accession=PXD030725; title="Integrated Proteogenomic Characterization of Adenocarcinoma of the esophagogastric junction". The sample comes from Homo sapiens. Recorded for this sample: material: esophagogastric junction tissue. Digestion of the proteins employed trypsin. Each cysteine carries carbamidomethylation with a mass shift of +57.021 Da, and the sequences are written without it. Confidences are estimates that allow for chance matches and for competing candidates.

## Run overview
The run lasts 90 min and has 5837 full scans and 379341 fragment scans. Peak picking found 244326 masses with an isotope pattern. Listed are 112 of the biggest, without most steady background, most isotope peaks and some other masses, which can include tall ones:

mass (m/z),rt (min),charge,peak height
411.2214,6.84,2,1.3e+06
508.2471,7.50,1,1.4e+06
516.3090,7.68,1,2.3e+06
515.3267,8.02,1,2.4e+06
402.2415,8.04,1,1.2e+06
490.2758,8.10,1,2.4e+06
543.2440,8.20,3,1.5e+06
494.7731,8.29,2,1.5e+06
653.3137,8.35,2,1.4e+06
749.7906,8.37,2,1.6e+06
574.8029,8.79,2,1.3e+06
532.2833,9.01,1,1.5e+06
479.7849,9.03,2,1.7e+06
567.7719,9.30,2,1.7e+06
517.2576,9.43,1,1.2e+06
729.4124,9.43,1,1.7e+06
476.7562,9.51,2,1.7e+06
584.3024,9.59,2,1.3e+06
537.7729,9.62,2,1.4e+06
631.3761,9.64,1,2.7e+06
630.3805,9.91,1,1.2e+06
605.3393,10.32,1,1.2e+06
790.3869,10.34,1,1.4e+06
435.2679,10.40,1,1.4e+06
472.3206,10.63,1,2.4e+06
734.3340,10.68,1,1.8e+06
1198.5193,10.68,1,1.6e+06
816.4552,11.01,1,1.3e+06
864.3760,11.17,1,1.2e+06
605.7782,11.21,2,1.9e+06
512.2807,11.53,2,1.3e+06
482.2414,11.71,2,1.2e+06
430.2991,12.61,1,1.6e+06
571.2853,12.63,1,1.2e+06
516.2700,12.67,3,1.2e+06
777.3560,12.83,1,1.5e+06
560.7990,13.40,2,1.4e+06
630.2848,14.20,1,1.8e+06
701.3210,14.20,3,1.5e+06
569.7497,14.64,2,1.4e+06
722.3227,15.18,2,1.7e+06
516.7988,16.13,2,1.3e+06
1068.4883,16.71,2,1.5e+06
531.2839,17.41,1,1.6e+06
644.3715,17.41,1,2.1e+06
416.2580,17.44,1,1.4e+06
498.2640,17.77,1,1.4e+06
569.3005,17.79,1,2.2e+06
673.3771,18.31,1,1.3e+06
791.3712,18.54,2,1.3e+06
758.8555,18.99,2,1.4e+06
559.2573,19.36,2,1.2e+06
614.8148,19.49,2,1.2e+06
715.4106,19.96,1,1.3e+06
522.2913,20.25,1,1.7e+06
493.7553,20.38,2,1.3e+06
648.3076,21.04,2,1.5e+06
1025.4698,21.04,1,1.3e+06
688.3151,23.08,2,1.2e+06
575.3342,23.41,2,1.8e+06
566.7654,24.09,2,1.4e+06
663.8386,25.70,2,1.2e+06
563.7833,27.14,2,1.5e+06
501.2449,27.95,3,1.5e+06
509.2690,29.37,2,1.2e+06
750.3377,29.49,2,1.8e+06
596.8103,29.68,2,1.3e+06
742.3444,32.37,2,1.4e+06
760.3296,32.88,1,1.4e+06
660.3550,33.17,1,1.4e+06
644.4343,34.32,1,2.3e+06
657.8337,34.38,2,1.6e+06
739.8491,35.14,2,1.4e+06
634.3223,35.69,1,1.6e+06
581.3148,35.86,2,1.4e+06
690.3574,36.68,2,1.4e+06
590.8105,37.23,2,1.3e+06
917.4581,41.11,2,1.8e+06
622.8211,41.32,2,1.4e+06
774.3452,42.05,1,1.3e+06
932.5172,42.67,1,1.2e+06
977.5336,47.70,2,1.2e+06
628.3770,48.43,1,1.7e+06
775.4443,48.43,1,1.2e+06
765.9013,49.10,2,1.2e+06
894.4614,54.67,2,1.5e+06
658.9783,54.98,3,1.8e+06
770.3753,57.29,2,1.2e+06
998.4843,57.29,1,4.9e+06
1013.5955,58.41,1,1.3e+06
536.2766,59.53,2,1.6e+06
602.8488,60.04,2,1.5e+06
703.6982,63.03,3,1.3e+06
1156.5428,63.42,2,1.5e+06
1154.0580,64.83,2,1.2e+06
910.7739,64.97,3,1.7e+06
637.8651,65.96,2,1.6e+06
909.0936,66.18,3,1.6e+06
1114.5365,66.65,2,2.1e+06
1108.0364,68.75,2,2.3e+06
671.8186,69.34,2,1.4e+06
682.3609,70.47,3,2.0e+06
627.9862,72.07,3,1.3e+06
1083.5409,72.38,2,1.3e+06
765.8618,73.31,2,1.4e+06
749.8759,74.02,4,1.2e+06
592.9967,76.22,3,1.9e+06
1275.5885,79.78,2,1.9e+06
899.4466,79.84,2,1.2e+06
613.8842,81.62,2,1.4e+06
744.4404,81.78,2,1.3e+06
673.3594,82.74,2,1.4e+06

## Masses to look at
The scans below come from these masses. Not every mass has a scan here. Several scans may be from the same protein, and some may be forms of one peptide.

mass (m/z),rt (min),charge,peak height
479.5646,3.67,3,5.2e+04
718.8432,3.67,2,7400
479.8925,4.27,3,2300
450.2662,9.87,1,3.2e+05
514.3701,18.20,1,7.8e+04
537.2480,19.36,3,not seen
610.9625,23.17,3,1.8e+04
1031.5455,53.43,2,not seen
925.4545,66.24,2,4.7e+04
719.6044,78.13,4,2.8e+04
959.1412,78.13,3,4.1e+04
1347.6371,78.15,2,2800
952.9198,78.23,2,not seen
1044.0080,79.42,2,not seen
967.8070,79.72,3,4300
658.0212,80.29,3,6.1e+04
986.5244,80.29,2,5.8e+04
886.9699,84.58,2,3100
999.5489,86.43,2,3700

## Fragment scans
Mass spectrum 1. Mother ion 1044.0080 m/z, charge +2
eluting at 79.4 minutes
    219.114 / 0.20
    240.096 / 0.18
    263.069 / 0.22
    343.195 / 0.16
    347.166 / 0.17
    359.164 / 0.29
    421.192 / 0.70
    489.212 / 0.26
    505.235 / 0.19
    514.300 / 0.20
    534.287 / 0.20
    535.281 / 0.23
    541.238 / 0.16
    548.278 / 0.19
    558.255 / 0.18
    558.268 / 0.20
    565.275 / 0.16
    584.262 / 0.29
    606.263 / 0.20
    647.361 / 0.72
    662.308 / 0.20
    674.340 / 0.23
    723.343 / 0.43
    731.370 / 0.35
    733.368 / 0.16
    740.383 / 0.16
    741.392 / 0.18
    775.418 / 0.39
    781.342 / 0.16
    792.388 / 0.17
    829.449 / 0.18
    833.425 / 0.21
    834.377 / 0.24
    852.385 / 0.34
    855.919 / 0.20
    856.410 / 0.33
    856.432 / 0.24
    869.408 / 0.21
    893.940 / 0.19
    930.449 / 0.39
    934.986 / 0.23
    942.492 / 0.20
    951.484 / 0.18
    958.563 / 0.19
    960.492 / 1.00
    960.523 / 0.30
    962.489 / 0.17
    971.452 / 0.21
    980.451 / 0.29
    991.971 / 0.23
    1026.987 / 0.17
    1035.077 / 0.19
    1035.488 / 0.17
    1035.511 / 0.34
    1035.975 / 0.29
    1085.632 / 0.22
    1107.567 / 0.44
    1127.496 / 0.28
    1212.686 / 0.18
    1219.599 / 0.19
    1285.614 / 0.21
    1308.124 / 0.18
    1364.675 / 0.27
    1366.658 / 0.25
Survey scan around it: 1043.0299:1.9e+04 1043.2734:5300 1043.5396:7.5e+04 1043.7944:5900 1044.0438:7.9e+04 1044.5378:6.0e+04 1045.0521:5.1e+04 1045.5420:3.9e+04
Ranked matches:
1) AGTFQAFEQFGQQLLAHGH | 99%
Source protein: Spectrin alpha chain, non-erythrocytic 1 (SPTAN1, Q13813)
Annotation: 421.192 y4; 505.235 b5; 558.268 b6-H2O; 647.361 y6; 723.343 b7; 775.418 y7; 834.377 b8-H2O; 852.385 b8; 855.919 y15++; 960.492 y9; 971.452 y17-NH3++; 980.451 b9; 1035.488 precursor-NH3++; 1107.567 y10; 1364.675 y12

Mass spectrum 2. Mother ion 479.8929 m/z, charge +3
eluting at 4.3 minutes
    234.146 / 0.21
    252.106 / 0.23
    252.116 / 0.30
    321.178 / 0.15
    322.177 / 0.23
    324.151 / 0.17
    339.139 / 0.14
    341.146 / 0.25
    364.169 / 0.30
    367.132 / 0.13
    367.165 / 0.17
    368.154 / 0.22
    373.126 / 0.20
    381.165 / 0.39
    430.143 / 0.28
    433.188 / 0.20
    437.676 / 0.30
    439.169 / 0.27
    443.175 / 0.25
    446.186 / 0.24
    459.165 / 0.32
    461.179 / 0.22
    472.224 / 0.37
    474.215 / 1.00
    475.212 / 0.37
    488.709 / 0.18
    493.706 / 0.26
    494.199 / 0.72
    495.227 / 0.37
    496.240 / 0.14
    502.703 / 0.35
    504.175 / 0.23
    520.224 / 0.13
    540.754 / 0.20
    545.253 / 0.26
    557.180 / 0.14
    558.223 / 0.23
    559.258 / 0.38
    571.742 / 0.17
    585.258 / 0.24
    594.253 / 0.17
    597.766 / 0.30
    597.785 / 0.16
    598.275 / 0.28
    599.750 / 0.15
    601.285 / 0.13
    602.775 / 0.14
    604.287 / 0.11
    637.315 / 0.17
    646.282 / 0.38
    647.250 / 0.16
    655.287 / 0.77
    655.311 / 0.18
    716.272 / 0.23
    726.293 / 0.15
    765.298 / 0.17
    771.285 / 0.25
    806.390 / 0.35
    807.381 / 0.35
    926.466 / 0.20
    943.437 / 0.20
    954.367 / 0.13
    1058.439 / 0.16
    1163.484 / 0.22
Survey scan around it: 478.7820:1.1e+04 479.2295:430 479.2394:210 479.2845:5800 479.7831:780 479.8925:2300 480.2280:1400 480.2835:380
Ranked matches:
1) KN(deam)NHHEENISSK | 60%
2) KNN(deam)HHEENISSK | 35%
Same sequence; the site is what is uncertain.
Source protein: Spectrin alpha chain, non-erythrocytic 1 (SPTAN1, Q13813)
Annotation (first sequence): 234.146 y2; 252.106 internal-NH; 321.178 y3; 341.146 b3-NH3; 367.132 internal-N(deam)NH; 381.165 b6++; 472.224 y8++; 474.215 precursor-NH3+++; 493.706 b8-H2O++; 494.199 b8-NH3++; 495.227 b4; 502.703 b8++; 540.754 y9++; 559.258 b9++; 594.253 b10-NH3++; 597.785 y10++; 602.775 b10++; 646.282 b11++; 655.287 y11++; 806.390 y7; 943.437 y8

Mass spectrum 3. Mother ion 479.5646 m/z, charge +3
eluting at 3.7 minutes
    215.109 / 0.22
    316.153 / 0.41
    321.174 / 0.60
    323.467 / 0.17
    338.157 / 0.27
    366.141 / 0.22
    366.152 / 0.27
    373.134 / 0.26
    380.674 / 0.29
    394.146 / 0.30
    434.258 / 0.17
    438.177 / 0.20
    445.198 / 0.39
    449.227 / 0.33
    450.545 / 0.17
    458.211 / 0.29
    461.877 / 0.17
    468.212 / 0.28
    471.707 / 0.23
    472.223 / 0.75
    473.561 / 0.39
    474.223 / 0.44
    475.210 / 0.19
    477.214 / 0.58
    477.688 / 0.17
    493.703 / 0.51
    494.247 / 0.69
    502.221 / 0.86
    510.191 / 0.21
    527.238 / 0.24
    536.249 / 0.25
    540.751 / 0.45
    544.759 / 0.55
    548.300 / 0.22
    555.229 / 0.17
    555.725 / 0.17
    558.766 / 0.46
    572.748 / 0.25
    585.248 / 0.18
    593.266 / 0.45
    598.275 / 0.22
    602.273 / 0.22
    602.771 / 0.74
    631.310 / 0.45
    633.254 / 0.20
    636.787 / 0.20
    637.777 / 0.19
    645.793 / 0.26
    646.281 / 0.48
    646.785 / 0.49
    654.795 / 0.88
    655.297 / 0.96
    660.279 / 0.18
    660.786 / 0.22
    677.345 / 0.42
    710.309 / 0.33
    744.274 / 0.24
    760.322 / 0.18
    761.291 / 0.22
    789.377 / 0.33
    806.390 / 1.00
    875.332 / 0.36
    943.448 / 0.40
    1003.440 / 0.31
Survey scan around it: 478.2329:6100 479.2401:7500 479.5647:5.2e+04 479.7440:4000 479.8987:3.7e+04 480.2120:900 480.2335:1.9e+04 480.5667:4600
Ranked matches:
1) KNNHHEENISSK | 99%
Source protein: Spectrin alpha chain, non-erythrocytic 1 (SPTAN1, Q13813)
Annotation: 316.153 b5++; 321.174 y3; 366.152 internal-NNH; 373.134 internal-EEN; 380.674 b6++; 434.258 y4; 445.198 b7++; 472.223 y8++; 473.561 precursor-H2O+++; 477.214 b4-NH3; 493.703 b8-NH3++; 494.247 b4; 502.221 b8++; 510.191 internal-HEEN; 540.751 y9++; 548.300 y5; 558.766 b9++; 593.266 b10-H2O++; 602.273 b10++; 631.310 b5; 636.787 b11-H2O++; 645.793 b11++; 646.281 y11-NH3++; 646.785 y11-NH3++ M+1; 654.795 y11++; 655.297 y11++ M+1; 677.345 y6; 789.377 y7-NH3; 806.390 y7; 943.448 y8; 1003.440 b8

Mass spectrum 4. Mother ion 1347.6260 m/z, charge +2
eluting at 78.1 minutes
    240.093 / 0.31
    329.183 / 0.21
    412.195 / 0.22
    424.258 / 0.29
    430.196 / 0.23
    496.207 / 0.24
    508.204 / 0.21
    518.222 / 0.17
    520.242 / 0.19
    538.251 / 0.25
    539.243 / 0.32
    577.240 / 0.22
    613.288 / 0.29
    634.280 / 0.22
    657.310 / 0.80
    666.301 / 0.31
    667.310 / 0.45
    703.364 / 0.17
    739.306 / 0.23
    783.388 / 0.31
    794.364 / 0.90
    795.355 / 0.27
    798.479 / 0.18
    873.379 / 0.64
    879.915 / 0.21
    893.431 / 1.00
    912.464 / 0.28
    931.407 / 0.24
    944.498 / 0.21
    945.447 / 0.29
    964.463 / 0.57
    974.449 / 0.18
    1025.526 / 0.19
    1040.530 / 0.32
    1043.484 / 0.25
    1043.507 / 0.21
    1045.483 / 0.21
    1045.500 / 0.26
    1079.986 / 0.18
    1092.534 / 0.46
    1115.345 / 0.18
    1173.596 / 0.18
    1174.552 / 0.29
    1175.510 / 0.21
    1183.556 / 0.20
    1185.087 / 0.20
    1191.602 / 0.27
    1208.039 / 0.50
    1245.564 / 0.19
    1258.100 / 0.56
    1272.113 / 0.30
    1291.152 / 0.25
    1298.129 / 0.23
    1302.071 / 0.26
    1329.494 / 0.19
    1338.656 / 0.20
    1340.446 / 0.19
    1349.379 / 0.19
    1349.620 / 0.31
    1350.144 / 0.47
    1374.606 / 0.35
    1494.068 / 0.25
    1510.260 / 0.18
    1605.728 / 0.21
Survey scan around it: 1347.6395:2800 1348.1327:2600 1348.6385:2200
Ranked matches:
1) VAEDLESEGLMAEEVQAVQQQEVY | 99%
Source protein: Spectrin alpha chain, non-erythrocytic 1 (SPTAN1, Q13813)
Annotation: 520.242 y4-H2O; 538.251 y4; 657.310 b6; 666.301 y5; 794.364 y6; 873.379 b8; 893.431 y7; 964.463 y8; 1043.484 b10; 1092.534 y9; 1173.596 y10-H2O; 1191.602 y10; 1245.564 b12; 1374.606 b13

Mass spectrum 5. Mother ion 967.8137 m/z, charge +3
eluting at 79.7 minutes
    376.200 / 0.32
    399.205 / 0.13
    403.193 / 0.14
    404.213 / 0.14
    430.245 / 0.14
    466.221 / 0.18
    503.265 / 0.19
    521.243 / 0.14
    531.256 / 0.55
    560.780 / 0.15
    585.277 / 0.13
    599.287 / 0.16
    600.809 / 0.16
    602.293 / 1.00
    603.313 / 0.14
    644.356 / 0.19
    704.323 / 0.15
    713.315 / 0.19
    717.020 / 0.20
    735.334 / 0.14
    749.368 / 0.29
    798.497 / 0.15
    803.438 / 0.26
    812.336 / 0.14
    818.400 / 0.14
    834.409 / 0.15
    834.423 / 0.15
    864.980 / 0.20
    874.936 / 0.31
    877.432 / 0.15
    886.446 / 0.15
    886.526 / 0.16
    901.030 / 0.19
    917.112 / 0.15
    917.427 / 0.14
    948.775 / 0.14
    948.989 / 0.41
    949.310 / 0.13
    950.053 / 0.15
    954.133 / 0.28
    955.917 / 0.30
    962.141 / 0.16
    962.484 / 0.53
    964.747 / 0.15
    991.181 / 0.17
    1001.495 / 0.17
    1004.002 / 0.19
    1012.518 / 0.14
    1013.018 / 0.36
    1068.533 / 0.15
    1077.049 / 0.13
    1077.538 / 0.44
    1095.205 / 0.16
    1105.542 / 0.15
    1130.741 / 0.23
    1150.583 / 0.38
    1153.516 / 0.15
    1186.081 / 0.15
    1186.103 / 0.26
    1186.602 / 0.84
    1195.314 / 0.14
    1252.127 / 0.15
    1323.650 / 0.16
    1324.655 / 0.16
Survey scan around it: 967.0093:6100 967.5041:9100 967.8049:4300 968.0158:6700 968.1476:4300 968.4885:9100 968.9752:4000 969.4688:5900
Ranked matches:
1) (+26)-AGTFQAFEQFGQQLLAHGHYASPEIK | 35%
Source protein: Spectrin alpha chain, non-erythrocytic 1 (SPTAN1, Q13813), if the peptide is right
Annotation: 403.193 b4; 404.213 y7++; 531.256 b5; 560.780 y10-H2O++; 585.277 b6-NH3; 602.293 b6; 644.356 y6; 749.368 b7; 962.141 precursor-NH3+++; 962.484 precursor-NH3+++ M+1; 1001.495 y9; 1004.002 y18-NH3++; 1012.518 y18++; 1068.533 y19-NH3++; 1077.049 y19++; 1150.583 y20++; 1153.516 b10; 1186.103 y21++; 1323.650 y23++

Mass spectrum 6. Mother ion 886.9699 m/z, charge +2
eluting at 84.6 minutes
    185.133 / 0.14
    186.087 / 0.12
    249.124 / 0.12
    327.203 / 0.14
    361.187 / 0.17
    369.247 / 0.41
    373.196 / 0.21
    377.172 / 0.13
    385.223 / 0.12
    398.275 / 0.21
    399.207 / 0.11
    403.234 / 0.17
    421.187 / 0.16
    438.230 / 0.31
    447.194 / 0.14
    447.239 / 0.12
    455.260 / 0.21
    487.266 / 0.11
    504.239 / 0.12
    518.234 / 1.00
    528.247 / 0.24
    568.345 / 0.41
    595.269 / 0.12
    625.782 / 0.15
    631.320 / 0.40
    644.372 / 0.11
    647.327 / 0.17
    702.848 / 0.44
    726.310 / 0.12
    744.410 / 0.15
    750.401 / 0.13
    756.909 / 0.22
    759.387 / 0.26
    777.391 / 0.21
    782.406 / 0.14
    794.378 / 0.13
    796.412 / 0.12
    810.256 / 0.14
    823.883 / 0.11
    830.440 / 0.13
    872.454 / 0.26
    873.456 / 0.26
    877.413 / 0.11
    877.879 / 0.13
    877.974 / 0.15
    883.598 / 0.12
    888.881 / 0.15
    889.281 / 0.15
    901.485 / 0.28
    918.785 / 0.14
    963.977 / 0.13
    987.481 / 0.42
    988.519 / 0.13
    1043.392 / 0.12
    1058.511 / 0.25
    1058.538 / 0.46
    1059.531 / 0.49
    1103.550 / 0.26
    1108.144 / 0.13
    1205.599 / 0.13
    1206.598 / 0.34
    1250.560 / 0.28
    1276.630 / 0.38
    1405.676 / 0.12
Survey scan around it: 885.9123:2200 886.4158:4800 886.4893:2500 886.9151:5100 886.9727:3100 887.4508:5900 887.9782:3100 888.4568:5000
Ranked matches:
1) IAALQAFADQLIAAGHY | 99%
Source protein: Spectrin alpha chain, non-erythrocytic 1 (SPTAN1, Q13813)
Annotation: 369.247 b4; 447.194 y4; 518.234 y5; 568.345 b6; 631.320 y6; 702.848 y13++; 744.410 y7; 759.387 y14++; 830.440 y16++; 872.454 y8; 873.456 y8 M+1; 877.974 precursor-H2O++; 901.485 b9; 987.481 y9; 1058.538 y10; 1205.599 y11; 1276.630 y12

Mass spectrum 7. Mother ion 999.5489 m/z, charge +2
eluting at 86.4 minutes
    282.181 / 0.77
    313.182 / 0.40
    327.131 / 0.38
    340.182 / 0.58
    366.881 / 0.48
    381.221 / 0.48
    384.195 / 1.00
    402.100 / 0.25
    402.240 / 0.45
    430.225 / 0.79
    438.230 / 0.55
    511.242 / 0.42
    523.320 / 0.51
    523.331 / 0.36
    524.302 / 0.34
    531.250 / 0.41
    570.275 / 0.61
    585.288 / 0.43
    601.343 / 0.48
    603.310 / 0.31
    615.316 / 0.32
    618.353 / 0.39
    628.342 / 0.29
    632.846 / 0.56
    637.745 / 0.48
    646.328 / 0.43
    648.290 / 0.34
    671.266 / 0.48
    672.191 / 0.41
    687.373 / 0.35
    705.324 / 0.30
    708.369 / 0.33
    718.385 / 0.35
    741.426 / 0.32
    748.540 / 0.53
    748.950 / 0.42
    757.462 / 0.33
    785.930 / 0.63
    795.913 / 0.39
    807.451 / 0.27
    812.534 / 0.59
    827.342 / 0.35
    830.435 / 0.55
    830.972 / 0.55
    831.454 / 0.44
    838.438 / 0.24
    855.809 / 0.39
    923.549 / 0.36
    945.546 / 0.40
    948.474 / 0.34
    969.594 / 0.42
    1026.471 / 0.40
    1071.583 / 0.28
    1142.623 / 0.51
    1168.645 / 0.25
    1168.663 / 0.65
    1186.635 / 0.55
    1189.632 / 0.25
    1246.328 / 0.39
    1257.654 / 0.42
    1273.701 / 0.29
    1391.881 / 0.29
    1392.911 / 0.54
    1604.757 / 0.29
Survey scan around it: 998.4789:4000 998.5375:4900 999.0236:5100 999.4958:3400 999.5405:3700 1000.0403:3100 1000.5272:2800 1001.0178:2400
Ranked matches:
1) (+26)-IAALQAFADQLIAAGHYAK | 40%
Source protein: Spectrin alpha chain, non-erythrocytic 1 (SPTAN1, Q13813), if the peptide is right
Annotation: 282.181 b3; 381.221 y3; 523.320 b5; 646.328 y6; 741.426 b7; 830.435 y8; 1071.583 y10; 1168.645 b11; 1186.635 y11; 1257.654 y12

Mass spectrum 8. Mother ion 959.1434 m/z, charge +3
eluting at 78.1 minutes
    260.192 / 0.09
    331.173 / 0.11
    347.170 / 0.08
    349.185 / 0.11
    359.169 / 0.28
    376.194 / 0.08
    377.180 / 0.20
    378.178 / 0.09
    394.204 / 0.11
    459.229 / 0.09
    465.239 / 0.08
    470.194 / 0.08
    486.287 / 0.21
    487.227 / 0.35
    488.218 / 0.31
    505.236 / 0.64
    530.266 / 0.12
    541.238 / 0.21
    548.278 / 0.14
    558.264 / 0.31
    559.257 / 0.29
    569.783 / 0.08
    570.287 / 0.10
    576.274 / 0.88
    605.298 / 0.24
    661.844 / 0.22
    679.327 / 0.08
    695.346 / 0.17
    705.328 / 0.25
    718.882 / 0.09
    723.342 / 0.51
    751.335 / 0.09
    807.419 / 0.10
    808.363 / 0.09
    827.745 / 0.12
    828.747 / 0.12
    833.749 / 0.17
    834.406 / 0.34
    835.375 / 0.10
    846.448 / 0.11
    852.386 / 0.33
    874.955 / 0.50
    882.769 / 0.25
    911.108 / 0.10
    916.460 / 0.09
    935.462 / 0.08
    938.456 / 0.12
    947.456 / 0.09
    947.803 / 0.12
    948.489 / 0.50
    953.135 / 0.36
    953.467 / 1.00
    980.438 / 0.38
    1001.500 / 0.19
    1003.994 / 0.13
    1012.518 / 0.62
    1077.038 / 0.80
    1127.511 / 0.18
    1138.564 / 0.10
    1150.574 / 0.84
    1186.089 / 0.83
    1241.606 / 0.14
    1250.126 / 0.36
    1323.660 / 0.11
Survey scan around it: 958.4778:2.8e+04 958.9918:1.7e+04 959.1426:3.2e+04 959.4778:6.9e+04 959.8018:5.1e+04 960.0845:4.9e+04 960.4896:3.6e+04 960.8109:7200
Against scan 1, this peptide measures about 788.41 Da heavier. Shared peaks include scan 1's b5, b7, b8 and b9. Moved by the same mass, divided by the ion's charge: scan 1's y15++ to 1250.126 (y22++ here).
Ranked matches:
1) AGTFQAFEQFGQQLLAHGHYASPEIK | 99%
Source protein: Spectrin alpha chain, non-erythrocytic 1 (SPTAN1, Q13813)
Annotation: 260.192 y2; 347.170 internal-FQA; 349.185 a4; 359.169 b4-H2O; 377.180 b4; 486.287 y4; 487.227 b5-H2O; 488.218 b5-NH3; 505.236 b5; 548.278 a6; 558.264 b6-H2O; 569.783 y10++; 570.287 y10++ M+1; 576.274 b6; 605.298 y11++; 661.844 y12++; 695.346 a7; 705.328 b7-H2O; 723.342 b7; 807.419 y7; 846.448 y15++; 852.386 b8; 874.955 y16++; 882.769 y23+++; 935.462 y25+++; 948.489 y17++; 953.135 precursor-H2O+++; 953.467 precursor-NH3+++; 980.438 b9; 1001.500 y9; 1003.994 y18-NH3++; 1012.518 y18++; 1077.038 y19++; 1127.511 b10; 1138.564 y10; 1150.574 y20++; 1186.089 y21++; 1241.606 y22-NH3++; 1250.126 y22++; 1323.660 y23++

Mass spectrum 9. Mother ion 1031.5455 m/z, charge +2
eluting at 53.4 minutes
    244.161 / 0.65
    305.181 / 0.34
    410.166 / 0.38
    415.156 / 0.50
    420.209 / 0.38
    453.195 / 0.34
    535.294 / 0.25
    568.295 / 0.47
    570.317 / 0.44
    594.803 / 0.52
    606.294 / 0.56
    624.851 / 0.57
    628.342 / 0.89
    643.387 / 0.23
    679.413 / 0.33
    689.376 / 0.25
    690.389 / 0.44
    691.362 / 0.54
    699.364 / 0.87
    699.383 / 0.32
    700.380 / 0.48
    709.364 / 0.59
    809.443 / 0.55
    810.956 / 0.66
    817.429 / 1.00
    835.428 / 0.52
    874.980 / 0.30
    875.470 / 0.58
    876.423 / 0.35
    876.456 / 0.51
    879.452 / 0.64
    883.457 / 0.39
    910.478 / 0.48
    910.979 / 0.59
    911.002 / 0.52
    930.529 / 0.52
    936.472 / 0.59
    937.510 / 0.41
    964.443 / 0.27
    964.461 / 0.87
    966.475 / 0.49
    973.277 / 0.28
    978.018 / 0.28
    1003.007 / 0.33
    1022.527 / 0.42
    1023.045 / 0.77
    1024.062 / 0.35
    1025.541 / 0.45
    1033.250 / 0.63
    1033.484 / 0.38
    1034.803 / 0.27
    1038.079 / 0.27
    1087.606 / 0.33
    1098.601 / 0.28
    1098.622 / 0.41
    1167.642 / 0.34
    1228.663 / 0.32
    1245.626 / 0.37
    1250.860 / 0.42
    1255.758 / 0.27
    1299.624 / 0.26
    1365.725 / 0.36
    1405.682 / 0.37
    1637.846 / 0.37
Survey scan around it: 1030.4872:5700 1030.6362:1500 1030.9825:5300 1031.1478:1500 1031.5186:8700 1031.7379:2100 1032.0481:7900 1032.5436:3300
Ranked matches:
1) LEAELAAHEPAIQGVLDTGK | 90%
Source protein: Spectrin alpha chain, non-erythrocytic 1 (SPTAN1, Q13813)
Annotation: 305.181 y3; 420.209 y4; 689.376 y7; 709.364 y14-H2O++; 817.429 y8; 835.428 b8; 879.452 b17++; 910.478 y18++; 910.979 y18++ M+1; 930.529 y9; 936.472 a9; 964.461 b9; 966.475 y19-NH3++; 1022.527 precursor-H2O++; 1023.045 precursor-NH3++; 1098.622 y11; 1245.626 b12

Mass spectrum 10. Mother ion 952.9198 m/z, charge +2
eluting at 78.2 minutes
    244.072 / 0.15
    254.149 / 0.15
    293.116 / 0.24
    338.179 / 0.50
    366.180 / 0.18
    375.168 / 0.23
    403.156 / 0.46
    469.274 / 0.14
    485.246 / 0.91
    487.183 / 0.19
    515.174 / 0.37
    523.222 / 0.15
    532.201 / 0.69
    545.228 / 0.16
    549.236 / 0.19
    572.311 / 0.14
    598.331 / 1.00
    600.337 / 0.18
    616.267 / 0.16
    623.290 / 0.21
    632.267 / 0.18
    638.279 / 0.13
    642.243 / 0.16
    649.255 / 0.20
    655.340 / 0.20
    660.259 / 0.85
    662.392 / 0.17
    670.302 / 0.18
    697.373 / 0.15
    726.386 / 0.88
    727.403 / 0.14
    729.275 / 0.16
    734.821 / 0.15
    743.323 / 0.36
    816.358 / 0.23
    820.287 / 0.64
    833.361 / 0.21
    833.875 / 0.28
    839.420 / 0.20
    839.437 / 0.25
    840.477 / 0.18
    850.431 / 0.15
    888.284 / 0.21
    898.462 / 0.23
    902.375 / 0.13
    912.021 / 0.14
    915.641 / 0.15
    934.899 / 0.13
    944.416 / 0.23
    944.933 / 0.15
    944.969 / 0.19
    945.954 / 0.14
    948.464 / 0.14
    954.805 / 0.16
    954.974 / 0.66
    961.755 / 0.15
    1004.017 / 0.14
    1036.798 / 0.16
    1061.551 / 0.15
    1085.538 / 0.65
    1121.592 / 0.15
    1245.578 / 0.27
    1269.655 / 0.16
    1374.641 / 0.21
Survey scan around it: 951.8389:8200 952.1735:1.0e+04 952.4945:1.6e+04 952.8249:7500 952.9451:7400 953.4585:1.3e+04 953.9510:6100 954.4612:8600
Ranked matches:
1) (pyro)-QQYEQCMDLQLFYR | 99%
Source protein: Spectrin alpha chain, non-erythrocytic 1 (SPTAN1, Q13813)
Annotation: 338.179 y2; 375.168 a3; 403.156 b3; 485.246 y3; 515.174 b4-NH3; 532.201 b4; 598.331 y4; 623.290 y9++; 632.267 a5; 642.243 b5-H2O; 660.259 b5; 726.386 y5; 743.323 y11-NH3++; 820.287 b6; 833.361 y12++; 944.416 precursor-NH3++; 1085.538 y8; 1245.578 y9

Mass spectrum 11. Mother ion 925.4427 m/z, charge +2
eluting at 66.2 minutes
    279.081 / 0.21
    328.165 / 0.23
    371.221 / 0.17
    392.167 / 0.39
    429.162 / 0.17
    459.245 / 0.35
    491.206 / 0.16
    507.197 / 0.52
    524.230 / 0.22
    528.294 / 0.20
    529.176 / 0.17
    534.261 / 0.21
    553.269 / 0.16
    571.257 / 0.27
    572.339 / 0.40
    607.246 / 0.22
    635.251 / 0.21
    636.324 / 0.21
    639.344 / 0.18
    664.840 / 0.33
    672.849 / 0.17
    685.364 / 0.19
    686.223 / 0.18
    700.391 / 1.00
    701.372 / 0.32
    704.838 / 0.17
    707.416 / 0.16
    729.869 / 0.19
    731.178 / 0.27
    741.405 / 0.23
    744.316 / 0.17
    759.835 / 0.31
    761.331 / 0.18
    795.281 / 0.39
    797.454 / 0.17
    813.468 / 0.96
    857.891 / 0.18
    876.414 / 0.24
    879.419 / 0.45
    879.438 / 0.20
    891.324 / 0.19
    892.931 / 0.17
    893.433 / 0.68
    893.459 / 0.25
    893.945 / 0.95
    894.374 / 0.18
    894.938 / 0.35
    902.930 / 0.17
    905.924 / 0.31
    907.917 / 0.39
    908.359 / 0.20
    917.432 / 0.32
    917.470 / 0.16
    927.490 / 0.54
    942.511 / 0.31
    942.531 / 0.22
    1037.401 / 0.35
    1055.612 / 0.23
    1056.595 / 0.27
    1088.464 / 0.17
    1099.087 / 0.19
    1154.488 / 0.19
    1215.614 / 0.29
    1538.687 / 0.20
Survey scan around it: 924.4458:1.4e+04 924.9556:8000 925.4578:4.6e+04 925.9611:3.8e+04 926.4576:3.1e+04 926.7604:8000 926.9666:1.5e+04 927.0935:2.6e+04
Ranked matches:
1) M(ox)MLDQCLELQLFHR | 60%
2) MM(ox)LDQCLELQLFHR | 40%
Same sequence; the site is what is uncertain.
Source protein: Spectrin alpha chain, non-erythrocytic 1 (SPTAN1, Q13813)
Annotation (first sequence): 279.081 b2; 328.165 b3-CH4SO; 392.167 b3; 459.245 y3; 507.197 b4; 528.294 y8++; 572.339 y4; 635.251 b5; 700.391 y5; 729.869 y11++; 795.281 b6; 813.468 y6; 891.324 b7-NH3; 908.359 b7; 942.511 y7; 1037.401 b8; 1055.612 y8; 1215.614 y9; 1538.687 b12

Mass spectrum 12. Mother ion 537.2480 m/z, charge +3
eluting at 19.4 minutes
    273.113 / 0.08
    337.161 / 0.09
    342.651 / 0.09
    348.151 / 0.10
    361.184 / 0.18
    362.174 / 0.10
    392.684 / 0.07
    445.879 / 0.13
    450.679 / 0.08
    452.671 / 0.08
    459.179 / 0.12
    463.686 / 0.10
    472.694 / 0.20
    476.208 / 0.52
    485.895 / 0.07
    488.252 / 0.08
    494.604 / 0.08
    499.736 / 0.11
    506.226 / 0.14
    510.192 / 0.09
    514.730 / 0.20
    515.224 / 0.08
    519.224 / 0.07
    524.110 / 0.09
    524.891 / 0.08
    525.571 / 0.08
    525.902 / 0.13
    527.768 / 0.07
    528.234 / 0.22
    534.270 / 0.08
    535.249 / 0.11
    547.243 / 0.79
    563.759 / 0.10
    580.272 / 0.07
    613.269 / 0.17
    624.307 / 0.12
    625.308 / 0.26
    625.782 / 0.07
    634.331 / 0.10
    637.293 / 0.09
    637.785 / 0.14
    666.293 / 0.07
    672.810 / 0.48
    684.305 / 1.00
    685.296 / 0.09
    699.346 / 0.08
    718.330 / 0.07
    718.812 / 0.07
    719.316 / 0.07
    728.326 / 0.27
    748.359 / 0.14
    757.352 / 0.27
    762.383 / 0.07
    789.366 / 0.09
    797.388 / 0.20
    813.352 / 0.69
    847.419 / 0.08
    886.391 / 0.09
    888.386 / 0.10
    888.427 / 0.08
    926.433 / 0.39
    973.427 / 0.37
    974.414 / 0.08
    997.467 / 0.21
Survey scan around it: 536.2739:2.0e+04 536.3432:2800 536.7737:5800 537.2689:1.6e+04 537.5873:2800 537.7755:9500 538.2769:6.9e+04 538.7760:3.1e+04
Ranked matches:
1) HQAFEAELHAN(deam)ADR | 98%
Source protein: Spectrin alpha chain, non-erythrocytic 1 (SPTAN1, Q13813)
Annotation: 337.161 b3; 342.651 y6++; 361.184 y3; 459.179 y4-NH3; 476.208 y4; 547.243 y5; 563.759 y10++; 613.269 b5; 637.293 y11++; 666.293 b6-H2O; 672.810 y12++; 684.305 b6; 728.326 y13-NH3++; 797.388 y7; 813.352 b7; 926.433 b8; 997.467 y9

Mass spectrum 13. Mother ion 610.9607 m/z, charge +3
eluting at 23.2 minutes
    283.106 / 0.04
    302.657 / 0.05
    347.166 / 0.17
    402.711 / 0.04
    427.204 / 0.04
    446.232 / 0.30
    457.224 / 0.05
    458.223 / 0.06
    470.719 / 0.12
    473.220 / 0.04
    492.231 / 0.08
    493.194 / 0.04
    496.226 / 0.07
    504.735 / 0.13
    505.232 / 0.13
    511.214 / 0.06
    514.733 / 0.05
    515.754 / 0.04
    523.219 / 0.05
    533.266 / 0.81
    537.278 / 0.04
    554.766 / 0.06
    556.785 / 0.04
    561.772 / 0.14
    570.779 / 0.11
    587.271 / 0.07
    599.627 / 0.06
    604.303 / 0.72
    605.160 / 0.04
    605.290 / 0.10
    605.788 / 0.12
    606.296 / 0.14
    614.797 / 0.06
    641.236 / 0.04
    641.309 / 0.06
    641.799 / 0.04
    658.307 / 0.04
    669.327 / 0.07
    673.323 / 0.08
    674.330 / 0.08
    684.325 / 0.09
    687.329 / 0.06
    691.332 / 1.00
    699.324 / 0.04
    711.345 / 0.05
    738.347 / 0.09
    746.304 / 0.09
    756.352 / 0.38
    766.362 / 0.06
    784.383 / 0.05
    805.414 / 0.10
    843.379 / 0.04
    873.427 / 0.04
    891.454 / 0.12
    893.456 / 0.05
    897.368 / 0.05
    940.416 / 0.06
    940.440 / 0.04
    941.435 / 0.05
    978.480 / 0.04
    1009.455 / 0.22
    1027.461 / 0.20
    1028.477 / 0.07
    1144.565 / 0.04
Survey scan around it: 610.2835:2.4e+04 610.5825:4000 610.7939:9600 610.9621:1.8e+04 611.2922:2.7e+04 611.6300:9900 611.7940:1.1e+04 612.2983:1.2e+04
Ranked matches: no reliable match

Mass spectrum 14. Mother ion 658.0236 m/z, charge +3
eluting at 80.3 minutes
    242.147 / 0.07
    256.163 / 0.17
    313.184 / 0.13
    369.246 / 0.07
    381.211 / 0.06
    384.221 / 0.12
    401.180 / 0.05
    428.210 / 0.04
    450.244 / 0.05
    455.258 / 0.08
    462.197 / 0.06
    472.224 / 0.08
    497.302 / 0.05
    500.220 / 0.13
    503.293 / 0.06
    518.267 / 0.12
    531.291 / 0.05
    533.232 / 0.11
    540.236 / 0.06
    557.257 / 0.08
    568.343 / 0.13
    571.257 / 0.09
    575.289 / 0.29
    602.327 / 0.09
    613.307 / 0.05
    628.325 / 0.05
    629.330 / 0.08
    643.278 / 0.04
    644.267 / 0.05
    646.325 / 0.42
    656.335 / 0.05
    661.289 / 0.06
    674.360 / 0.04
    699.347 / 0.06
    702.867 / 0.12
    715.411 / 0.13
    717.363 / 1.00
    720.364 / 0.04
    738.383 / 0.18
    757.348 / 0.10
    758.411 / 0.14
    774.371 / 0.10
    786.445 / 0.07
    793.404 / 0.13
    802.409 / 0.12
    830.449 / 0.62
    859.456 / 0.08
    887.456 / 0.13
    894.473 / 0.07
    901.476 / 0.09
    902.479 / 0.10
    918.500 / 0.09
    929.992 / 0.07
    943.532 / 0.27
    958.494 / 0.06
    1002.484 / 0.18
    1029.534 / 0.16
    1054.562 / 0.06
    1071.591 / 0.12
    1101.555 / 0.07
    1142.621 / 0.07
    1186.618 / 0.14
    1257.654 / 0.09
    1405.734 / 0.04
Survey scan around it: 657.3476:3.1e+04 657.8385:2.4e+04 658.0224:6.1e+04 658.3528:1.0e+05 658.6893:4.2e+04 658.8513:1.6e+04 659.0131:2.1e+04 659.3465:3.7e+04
Relative to scan 6, this peptide measures about 199.12 Da heavier. The peaks in common include scan 6's b4, b6 and b9. Moved by the same mass: scan 6's y4 to 646.325 (y6 here), y5 to 717.363 (y7 here), y6 to 830.449 (y8 here), y7 to 943.532 (y9 here), y8 to 1071.591 (y10 here).
Ranked matches:
1) IAALQAFADQLIAAGHYAK | 99%
Source protein: Spectrin alpha chain, non-erythrocytic 1 (SPTAN1, Q13813)
Annotation: 242.147 internal-LQ; 256.163 b3; 369.246 b4; 381.211 y3; 384.221 internal-AALQ; 462.197 internal-FADQ; 497.302 b5; 518.267 y4; 568.343 b6; 575.289 y5; 629.330 y12++; 646.325 y6; 702.867 y13++; 715.411 b7; 717.363 y7; 738.383 y14++; 786.445 b8; 793.404 y15-H2O++; 802.409 y15++; 830.449 y8; 894.473 y17++; 901.476 b9; 902.479 b9 M+1; 929.992 y18++; 943.532 y9; 1029.534 b10; 1054.562 y10-NH3; 1071.591 y10; 1142.621 b11; 1186.618 y11; 1257.654 y12
Probable co-eluting peptide: VNVDEVGGEALGR, charge 2, m/z 657.83; its peaks: 313.184 b3; 428.210 b4; 557.257 b5; 602.327 y6; 758.411 y8; 887.456 y9; 1002.484 y10; 1101.555 y11

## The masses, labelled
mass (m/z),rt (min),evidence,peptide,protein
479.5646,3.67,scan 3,KNNHHEENISSK,SPTAN1
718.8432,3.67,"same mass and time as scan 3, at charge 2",KNNHHEENISSK,SPTAN1
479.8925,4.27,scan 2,KN(deam)NHHEENISSK (site uncertain),SPTAN1
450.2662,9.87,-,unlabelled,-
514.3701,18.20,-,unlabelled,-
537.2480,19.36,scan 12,HQAFEAELHAN(deam)ADR,SPTAN1
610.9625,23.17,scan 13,unlabelled,-
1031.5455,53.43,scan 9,LEAELAAHEPAIQGVLDTGK,SPTAN1
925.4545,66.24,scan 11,M(ox)MLDQCLELQLFHR (site uncertain),SPTAN1
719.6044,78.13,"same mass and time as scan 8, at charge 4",AGTFQAFEQFGQQLLAHGHYASPEIK,SPTAN1
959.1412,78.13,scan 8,AGTFQAFEQFGQQLLAHGHYASPEIK,SPTAN1
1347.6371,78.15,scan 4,VAEDLESEGLMAEEVQAVQQQEVY,SPTAN1
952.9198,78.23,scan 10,(pyro)-QQYEQCMDLQLFYR,SPTAN1
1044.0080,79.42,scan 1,AGTFQAFEQFGQQLLAHGH,SPTAN1
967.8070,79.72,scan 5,(+26)-AGTFQAFEQFGQQLLAHGHYASPEIK (only a guess),"SPTAN1, if the peptide is right"
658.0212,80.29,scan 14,IAALQAFADQLIAAGHYAK,SPTAN1
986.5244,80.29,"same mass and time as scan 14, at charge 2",IAALQAFADQLIAAGHYAK,SPTAN1
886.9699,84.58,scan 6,IAALQAFADQLIAAGHY,SPTAN1
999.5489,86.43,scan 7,(+26)-IAALQAFADQLIAAGHYAK (only a guess),"SPTAN1, if the peptide is right"

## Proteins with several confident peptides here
- Scans 1, 2, 3, 4, 6, 8, 9, 10, 11, 12 and 14: 10 peptides of Spectrin alpha chain, non-erythrocytic 1 (SPTAN1, Q13813). These scans cover residues 461-474, 1153-1176, 1392-1417, 1439-1452, 1501-1519, 1592-1605, 1809-1828 and 1939-1950 of its 2472 residues. Scans 5 and 7 may belong here too.